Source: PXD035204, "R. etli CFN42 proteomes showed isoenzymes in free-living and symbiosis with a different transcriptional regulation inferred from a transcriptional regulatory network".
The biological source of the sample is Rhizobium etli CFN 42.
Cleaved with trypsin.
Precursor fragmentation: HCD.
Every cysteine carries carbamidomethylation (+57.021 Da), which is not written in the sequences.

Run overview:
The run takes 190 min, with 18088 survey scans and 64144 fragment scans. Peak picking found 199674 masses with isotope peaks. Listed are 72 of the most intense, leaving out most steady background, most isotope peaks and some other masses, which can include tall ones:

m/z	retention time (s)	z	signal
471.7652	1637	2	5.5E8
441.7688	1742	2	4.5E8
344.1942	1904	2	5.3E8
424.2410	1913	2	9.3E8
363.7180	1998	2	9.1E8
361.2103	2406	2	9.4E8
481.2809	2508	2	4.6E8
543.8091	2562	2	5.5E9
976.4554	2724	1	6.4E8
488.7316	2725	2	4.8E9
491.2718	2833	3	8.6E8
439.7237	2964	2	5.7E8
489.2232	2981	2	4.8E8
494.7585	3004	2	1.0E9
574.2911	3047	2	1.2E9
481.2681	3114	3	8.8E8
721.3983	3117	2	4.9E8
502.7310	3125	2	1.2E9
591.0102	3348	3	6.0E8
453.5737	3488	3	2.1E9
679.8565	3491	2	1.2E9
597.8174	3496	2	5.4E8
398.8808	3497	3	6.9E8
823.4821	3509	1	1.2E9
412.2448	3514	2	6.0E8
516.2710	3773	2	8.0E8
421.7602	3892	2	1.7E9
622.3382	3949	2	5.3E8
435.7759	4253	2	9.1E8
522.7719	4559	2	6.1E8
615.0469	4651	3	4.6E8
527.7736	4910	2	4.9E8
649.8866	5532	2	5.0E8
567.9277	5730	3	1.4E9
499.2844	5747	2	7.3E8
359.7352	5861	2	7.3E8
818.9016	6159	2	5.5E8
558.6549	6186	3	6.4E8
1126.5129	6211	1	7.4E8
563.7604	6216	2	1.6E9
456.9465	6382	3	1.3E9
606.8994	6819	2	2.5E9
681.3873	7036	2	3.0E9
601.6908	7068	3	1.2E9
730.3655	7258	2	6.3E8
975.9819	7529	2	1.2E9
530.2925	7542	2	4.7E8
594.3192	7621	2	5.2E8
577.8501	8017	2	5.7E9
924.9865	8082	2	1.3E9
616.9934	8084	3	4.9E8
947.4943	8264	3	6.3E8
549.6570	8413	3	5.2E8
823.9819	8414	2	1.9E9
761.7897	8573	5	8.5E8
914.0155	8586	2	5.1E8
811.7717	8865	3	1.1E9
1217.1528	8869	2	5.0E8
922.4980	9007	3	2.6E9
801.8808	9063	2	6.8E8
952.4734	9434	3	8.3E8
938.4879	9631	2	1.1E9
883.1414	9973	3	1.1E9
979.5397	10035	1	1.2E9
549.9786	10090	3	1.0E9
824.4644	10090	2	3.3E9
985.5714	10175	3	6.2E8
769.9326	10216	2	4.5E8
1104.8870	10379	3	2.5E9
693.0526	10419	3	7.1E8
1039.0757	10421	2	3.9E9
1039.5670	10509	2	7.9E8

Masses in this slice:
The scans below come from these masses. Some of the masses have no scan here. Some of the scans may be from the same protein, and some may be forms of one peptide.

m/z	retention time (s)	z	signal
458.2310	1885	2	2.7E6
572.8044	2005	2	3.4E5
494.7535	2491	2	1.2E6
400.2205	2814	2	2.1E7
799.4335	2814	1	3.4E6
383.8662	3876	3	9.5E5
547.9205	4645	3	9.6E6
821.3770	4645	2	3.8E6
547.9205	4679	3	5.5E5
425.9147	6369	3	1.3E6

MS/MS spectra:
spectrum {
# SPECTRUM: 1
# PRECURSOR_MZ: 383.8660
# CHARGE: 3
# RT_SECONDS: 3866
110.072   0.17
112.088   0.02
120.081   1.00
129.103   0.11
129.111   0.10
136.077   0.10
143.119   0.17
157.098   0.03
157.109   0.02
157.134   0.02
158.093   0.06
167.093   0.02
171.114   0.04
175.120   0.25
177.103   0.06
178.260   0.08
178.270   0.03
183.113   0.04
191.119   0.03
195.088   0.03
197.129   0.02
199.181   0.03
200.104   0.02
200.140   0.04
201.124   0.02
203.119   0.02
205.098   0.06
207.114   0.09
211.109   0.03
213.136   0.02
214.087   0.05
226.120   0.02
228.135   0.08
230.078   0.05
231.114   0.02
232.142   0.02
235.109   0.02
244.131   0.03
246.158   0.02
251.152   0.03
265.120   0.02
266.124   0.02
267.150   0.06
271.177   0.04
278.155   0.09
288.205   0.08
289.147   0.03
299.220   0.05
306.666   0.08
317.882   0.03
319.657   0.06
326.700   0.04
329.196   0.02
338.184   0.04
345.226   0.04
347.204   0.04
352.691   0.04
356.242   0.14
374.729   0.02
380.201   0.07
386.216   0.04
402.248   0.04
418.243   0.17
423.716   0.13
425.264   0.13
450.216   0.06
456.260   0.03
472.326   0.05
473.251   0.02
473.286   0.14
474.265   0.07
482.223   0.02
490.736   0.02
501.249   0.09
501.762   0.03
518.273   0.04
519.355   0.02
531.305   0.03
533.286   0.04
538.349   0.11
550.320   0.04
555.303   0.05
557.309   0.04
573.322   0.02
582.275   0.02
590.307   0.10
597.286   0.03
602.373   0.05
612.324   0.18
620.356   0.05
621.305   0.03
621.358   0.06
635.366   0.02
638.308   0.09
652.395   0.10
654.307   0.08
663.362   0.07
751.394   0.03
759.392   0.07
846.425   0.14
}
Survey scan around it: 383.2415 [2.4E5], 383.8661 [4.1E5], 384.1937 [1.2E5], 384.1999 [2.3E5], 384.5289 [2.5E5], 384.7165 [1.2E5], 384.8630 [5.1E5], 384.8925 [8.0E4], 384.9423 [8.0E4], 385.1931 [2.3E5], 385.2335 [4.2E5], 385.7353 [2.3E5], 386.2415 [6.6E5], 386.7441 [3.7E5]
Best hit: FGVSFGHAATR (0.99)
Fragment matches: Imm-H (110.072), Imm-R-17 (112.088), Imm-F (120.081), int. GV-28 (129.103), int. GV (157.098), y1-18 (157.109), y1-17 (158.093), int. GH-28 (167.093), y1 (175.120), a2 (177.103), int. GH (195.088), b2 (205.098), int. SF-28 (207.114), int. GVS-18 (226.120), int. SF (235.109), int. GVS (244.131), int. GHA (266.124), y5(2+) (278.155), y6(2+) (306.666), y3-18 (329.196), y3 (347.204), y7(2+) (380.201), y4 (418.243), y8(2+) (423.716), y9(2+) (473.251), y10(2+) (501.762), y5 (555.303), y6 (612.324), y7 (759.392), y8 (846.425)
Probably co-isolated: FFAGAVR (2+, m/z 384.22): y3 (345.226), y4 (402.248), y5 (473.286), y6 (620.356)

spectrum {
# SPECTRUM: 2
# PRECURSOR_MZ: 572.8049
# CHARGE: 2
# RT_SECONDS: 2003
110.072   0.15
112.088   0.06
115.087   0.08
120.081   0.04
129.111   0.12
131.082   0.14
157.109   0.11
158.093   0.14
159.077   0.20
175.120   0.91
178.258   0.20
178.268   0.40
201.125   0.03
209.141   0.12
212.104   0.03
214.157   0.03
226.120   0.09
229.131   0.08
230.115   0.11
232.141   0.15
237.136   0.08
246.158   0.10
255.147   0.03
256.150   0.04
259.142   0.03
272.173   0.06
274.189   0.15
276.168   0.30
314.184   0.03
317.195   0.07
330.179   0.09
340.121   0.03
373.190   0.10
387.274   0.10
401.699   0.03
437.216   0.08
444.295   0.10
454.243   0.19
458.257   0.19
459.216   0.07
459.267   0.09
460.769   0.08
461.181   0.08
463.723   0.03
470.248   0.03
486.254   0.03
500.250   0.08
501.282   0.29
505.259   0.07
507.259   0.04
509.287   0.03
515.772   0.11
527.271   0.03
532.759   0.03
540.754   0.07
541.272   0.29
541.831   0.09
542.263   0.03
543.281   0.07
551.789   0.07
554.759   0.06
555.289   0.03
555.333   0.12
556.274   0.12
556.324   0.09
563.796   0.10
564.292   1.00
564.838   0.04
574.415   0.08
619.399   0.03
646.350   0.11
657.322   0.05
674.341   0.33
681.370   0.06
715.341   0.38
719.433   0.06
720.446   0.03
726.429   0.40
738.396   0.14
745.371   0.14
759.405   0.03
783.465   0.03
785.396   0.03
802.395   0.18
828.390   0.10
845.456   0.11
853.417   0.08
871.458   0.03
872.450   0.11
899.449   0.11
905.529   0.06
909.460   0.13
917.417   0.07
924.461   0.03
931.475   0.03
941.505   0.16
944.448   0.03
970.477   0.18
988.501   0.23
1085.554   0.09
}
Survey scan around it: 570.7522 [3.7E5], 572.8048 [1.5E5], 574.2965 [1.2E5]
Best hit: RGGAQGFPQAR (0.99)
Fragment matches: Imm-R-17 (112.088), Imm-F (120.081), y1-18 (157.109), y1-17 (158.093), y1 (175.120), y2-17 (229.131), y2 (246.158), int. FPQ (373.190), y4-17 (454.243), b5 (470.248), b6 (527.271), p-18(2+) (563.796), p-17(2+) (564.292), a7 (646.350), b7 (674.341), a9 (871.458), b9 (899.449), y9 (931.475), y10 (988.501)

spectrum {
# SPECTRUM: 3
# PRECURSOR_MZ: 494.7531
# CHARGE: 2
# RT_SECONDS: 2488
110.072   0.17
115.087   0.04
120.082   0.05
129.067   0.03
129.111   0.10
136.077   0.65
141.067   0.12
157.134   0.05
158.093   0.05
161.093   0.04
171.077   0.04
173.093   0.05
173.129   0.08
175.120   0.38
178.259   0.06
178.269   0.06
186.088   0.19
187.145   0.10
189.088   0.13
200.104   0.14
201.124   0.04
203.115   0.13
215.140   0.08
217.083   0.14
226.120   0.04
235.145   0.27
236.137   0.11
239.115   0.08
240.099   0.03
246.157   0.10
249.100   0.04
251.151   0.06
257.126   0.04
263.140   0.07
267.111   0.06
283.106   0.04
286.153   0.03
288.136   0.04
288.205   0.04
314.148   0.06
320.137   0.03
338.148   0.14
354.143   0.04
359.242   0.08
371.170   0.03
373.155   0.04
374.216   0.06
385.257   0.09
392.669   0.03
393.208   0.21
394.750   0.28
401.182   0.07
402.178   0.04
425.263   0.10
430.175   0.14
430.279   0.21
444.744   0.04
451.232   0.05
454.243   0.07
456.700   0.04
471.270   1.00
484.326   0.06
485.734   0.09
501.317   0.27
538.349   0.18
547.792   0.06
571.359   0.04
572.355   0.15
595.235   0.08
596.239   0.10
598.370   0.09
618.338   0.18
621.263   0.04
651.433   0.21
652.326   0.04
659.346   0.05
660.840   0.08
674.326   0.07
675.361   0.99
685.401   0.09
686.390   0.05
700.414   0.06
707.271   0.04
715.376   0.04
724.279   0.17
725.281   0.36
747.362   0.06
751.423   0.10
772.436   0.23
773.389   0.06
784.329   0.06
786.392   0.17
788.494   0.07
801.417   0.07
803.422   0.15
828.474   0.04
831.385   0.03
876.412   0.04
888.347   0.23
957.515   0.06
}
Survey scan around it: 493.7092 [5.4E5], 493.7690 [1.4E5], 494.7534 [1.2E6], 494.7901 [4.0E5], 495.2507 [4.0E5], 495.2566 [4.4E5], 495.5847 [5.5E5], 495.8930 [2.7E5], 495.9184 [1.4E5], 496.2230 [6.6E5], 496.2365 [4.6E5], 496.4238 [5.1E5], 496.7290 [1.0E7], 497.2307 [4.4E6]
Compared with scan 2, this peptide measures about 156.10 Da lighter. Recurring here: that scan's y1 and y2. Moved by the same mass: that scan's b5 to 314.148 (b4 here), b6 to 371.170 (b5 here).
Best hit: GGAQGFPQAR (0.99)
Fragment matches: Imm-F (120.082), a3 (158.093), y1 (175.120), b3 (186.088), y2 (246.157), int. GAQ (257.126), a4 (286.153), b4 (314.148), b5-17 (354.143), b5 (371.170), y3 (374.216), y4-17 (454.243), y4 (471.270), y5 (618.338), y6 (675.361), y7-17 (786.392), y7 (803.422)
Probably co-isolated: AEHLIHLR (2+, m/z 494.79): y2 (288.205), b3 (338.148), y3 (425.263), b4 (451.232), y4 (538.349), y5 (651.433), y6 (788.494)

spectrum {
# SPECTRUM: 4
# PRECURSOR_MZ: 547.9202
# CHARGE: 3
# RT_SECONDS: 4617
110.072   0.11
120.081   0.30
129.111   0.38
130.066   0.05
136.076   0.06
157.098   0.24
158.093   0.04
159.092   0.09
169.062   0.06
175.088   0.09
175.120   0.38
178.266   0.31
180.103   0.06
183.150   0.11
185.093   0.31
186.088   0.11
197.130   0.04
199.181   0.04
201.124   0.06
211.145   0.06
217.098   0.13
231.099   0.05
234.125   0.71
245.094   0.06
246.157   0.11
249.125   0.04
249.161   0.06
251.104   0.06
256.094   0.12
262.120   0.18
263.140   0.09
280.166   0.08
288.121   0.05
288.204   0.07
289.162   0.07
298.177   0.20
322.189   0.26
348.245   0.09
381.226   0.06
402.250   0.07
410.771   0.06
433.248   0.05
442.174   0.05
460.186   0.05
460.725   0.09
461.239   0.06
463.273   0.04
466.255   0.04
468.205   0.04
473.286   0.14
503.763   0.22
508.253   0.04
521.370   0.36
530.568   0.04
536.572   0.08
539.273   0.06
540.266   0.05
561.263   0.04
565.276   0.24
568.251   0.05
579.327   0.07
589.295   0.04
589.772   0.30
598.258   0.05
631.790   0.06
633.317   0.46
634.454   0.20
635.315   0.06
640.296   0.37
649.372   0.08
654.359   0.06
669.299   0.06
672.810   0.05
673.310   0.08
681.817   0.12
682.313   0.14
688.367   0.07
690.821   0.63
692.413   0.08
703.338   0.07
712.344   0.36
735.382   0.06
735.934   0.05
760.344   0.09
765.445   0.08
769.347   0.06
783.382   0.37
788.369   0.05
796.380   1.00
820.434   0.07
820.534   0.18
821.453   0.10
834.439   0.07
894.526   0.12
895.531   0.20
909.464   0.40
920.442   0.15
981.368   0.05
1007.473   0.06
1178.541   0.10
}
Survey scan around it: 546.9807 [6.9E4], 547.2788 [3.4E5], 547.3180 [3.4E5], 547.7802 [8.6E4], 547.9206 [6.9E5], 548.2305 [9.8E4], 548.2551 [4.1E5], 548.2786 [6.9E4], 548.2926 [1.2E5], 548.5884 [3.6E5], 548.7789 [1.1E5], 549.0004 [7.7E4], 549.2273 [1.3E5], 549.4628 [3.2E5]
Best hit: NFTTGNSHAFGGEFR (0.99)
Fragment matches: Imm-H (110.072), Imm-F (120.081), y1-17 (158.093), y1 (175.120), a2 (234.125), b2-17 (245.094), b2 (262.120), y2 (322.189), y8(2+) (460.725), y4 (508.253), y10(2+) (561.263), y5 (565.276), y11(2+) (589.772), y12-17(2+) (631.790), y12(2+) (640.296), y13-18(2+) (681.817), y13-17(2+) (682.313), y13(2+) (690.821), y6 (712.344), y7 (783.382), y8 (920.442), y9 (1007.473), y11 (1178.541)

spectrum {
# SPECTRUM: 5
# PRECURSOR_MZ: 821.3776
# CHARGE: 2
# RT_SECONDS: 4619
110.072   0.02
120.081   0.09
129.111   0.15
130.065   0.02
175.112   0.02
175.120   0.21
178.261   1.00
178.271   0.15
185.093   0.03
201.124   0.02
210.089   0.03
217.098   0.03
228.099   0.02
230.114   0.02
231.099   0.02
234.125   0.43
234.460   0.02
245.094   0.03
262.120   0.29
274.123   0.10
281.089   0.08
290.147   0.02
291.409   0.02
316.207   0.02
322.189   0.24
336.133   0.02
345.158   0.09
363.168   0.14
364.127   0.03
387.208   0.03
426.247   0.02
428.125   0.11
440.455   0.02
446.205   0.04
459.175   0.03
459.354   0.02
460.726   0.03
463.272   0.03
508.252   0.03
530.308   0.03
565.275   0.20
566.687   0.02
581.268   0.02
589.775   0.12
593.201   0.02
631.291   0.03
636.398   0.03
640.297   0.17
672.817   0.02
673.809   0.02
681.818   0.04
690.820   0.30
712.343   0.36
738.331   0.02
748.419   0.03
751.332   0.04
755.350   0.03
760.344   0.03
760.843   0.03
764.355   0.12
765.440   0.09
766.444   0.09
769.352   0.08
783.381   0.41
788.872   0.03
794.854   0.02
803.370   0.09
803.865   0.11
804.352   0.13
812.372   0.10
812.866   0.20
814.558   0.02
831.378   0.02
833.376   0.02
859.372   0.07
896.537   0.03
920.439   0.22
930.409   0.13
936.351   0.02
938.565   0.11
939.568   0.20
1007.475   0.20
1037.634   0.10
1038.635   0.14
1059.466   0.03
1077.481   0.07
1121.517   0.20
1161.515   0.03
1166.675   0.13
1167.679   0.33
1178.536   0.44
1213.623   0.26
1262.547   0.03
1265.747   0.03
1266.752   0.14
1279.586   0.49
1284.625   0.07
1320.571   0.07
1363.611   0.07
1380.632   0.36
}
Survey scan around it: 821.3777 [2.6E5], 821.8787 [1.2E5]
Same neutral mass as scan 4, at another charge and at about the same time. Recurring here: scan 4's y7, y8, y8(2+), y9, y11, y11(2+), y12(2+) and y13(2+).
Best hit: NFTTGNSHAFGGEFR (0.99)
Fragment matches: Imm-H (110.072), Imm-F (120.081), y1 (175.120), a2 (234.125), b2-17 (245.094), b2 (262.120), y2 (322.189), b3-18 (345.158), b3 (363.168), b4-18 (446.205), y8(2+) (460.726), y4 (508.252), y5 (565.275), y11(2+) (589.775), y12-18(2+) (631.291), y12(2+) (640.297), y13-18(2+) (681.818), y13(2+) (690.820), y6 (712.343), y14-18(2+) (755.350), y14(2+) (764.355), y7 (783.381), p-18(2+) (812.372), p-17(2+) (812.866), a8 (831.378), b8 (859.372), y8 (920.439), b9 (930.409), y9 (1007.475), b10-18 (1059.466), b10 (1077.481), y10 (1121.517), y11-17 (1161.515), y11 (1178.536), y12 (1279.586), b13 (1320.571), y13-17 (1363.611), y13 (1380.632)

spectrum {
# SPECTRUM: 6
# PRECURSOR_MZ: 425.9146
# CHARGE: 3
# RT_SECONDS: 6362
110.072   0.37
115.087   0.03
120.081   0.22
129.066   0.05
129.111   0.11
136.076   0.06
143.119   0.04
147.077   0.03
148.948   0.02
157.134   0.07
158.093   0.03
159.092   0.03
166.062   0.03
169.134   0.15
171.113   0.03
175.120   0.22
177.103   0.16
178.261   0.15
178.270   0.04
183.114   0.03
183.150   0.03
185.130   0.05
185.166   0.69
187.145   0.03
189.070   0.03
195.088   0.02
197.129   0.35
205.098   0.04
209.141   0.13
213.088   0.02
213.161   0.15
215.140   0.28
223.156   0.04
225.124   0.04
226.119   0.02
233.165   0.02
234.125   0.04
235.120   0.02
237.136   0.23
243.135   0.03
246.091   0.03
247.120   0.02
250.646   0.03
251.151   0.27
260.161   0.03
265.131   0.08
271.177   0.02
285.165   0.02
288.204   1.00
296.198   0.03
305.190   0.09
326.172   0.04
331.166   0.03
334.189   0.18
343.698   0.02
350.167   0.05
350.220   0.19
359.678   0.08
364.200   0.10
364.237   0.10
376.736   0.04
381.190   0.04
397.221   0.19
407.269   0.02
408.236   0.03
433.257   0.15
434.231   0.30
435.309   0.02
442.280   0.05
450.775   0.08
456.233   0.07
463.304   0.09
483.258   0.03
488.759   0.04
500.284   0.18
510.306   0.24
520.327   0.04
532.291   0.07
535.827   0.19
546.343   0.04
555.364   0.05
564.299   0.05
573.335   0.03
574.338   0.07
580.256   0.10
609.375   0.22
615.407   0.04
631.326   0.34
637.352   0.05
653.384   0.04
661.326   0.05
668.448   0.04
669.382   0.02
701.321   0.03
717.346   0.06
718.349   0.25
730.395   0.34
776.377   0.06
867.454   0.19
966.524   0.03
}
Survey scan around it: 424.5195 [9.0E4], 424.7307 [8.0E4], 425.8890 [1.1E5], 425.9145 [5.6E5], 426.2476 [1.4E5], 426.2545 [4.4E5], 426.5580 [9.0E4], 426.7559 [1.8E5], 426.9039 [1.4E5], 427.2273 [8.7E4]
Best hit: VLPVHVMPDLR (0.99)
Fragment matches: Imm-H (110.072), y1-17 (158.093), y1 (175.120), a2 (185.166), b2 (213.161), y4(2+) (250.646), y2-17 (271.177), y2 (288.204), int. PDL (326.172), int. PVH (334.189), int. PVHV (433.257), y7(2+) (434.231), y4-17 (483.258), y4 (500.284), y9(2+) (532.291), b5 (546.343), int. PVHVM (564.299), y5 (631.326), y6 (730.395), y7 (867.454), y8 (966.524)

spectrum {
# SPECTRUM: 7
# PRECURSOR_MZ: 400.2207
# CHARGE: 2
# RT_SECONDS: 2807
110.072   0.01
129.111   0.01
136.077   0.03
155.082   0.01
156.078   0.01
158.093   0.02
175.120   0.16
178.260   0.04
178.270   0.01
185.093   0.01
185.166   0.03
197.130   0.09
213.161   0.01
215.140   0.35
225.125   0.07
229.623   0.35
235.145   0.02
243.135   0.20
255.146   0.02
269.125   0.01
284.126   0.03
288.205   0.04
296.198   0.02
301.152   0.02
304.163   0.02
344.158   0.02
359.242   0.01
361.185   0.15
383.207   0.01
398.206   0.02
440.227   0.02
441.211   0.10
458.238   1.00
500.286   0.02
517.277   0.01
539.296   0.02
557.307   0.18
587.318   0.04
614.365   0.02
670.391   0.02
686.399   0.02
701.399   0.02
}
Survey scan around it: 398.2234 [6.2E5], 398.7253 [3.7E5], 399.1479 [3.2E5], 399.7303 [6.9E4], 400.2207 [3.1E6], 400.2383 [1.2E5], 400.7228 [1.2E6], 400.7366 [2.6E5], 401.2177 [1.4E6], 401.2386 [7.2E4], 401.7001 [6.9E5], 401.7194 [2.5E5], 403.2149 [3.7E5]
Best hit: ELVPGER (0.99)
Fragment matches: int. PG (155.082), y1-17 (158.093), y1 (175.120), int. LV-28 (185.166), int. VP (197.130), int. LV (213.161), a2 (215.140), b2-18 (225.125), y4(2+) (229.623), b2 (243.135), int. PGE (284.126), y2 (304.163), y3-17 (344.158), y3 (361.185), y4-18 (440.227), y4-17 (441.211), y4 (458.238), y5-18 (539.296), y5 (557.307), y6 (670.391)

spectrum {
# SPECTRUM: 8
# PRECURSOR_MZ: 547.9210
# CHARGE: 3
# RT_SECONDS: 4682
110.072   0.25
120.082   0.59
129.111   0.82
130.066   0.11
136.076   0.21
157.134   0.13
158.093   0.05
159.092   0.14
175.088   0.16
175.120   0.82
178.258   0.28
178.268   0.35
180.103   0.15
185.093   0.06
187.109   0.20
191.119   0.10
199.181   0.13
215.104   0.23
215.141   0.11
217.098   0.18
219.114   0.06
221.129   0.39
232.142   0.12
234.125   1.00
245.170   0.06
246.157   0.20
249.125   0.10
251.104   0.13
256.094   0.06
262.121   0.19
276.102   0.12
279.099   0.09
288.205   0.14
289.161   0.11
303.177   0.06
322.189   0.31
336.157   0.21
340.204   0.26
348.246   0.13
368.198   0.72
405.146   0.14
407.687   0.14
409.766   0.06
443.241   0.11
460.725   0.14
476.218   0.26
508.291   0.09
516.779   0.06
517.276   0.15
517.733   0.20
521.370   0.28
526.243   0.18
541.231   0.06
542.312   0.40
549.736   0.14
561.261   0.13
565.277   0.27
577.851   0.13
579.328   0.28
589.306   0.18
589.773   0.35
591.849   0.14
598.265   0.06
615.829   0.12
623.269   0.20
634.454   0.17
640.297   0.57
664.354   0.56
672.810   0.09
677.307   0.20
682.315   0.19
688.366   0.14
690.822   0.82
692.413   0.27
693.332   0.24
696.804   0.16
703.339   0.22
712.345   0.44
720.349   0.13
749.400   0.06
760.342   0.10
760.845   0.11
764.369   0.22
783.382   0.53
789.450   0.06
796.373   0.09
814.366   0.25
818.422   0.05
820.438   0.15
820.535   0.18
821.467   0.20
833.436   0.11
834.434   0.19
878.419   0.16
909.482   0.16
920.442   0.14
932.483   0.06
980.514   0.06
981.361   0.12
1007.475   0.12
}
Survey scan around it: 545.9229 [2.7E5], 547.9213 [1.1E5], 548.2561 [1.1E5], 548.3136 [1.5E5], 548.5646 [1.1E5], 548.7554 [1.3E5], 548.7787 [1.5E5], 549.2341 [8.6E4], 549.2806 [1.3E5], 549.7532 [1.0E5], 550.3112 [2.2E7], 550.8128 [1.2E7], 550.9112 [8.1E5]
Same neutral mass as scan 5, in a different charge state. Shared peaks include that scan's y6, y7, y8, y8(2+), y9, y11(2+), y12(2+) and y13(2+).
Best hit: NFTTGNSHAFGGEFR (0.99)
Fragment matches: Imm-H (110.072), Imm-F (120.082), y1-17 (158.093), y1 (175.120), a2 (234.125), b2 (262.121), y2 (322.189), y8(2+) (460.725), y10(2+) (561.261), y5 (565.277), y11(2+) (589.773), y12(2+) (640.297), y13-17(2+) (682.315), y13(2+) (690.822), y6 (712.345), y7 (783.382), y8 (920.442), y9 (1007.475)

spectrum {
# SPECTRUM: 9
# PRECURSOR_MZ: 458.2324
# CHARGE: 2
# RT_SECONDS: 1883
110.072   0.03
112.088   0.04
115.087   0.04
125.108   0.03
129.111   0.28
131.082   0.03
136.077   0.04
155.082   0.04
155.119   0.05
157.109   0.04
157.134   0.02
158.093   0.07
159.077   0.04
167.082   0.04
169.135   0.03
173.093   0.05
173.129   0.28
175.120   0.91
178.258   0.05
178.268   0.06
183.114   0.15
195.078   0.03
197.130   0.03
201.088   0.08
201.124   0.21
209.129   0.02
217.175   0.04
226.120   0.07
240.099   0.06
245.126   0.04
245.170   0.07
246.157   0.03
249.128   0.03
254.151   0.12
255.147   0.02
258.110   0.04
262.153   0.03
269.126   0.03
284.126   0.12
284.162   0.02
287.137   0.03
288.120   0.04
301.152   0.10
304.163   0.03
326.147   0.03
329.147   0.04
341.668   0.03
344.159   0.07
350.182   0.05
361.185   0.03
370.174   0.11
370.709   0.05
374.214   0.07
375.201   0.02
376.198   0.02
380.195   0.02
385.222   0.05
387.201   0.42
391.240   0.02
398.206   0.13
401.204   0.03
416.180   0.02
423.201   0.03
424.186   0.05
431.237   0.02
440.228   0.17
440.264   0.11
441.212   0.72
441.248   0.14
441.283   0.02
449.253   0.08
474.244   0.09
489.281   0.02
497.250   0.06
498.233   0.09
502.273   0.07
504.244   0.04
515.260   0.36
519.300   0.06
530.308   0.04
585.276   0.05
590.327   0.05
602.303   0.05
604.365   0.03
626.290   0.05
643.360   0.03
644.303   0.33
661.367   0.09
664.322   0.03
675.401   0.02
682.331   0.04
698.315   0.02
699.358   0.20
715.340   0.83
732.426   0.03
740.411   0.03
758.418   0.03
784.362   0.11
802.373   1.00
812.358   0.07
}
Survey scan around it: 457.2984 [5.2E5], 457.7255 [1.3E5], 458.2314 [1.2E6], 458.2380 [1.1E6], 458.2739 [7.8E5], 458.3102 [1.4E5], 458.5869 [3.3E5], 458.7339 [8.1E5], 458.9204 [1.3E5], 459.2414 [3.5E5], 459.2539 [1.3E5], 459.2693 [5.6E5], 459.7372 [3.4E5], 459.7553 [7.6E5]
Best hit: LSAEQPDR (0.99)
Fragment matches: Imm-R-17 (112.088), int. SA-28 (131.082), y1-18 (157.109), y1-17 (158.093), int. SA (159.077), int. AE-28 (173.093), a2 (173.129), y1 (175.120), b2-18 (183.114), int. AE (201.088), b2 (201.124), int. QP (226.120), int. EQ-18 (240.099), y4-18(2+) (249.128), b3-18 (254.151), int. EQ (258.110), int. SAE (288.120), int. AEQ (329.147), y3-17 (370.174), y3 (387.201), b4 (401.204), int. SAEQ (416.180), y4-18 (497.250), y4-17 (498.233), y4 (515.260), y5-18 (626.290), y5 (644.303), y6-17 (698.315), y6 (715.340), y7-18 (784.362), y7 (802.373)
Probably co-isolated: RIDNQLR (2+, m/z 457.76): b3 (385.222), y4 (530.308), b6 (740.411), y6 (758.418)

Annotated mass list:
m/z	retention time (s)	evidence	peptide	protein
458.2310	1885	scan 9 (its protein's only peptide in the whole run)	LSAEQPDR	Hypothetical conserved protein (Q2K9E2) (rests on one peptide)
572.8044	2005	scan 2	RGGAQGFPQAR	Transcriptional regulator protein (Q2KCA7)
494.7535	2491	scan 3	GGAQGFPQAR	Transcriptional regulator protein (Q2KCA7)
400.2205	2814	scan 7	ELVPGER	Hypothetical conserved protein (Q2K6X8)
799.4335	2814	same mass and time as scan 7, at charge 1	ELVPGER	Hypothetical conserved protein (Q2K6X8)
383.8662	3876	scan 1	FGVSFGHAATR	Transcriptional regulator protein (Q2KCA7)
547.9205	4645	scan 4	NFTTGNSHAFGGEFR	Hypothetical conserved protein (Q2K6X8)
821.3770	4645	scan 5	NFTTGNSHAFGGEFR	Hypothetical conserved protein (Q2K6X8)
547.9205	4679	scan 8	NFTTGNSHAFGGEFR	Hypothetical conserved protein (Q2K6X8)
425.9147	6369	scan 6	VLPVHVMPDLR	Transcriptional regulator protein (Q2KCA7)

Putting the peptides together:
- Scans 1, 2, 3 and 6: 4 peptides of Transcriptional regulator protein (RHE_CH00713, Q2KCA7). These scans cover residues 198-208, 301-311 and 339-349 of its 469 residues.
- Scans 4, 5, 7 and 8: 2 peptides of Hypothetical conserved protein (RHE_CH02636, Q2K6X8). These scans cover residues 58-79 of its 147 residues.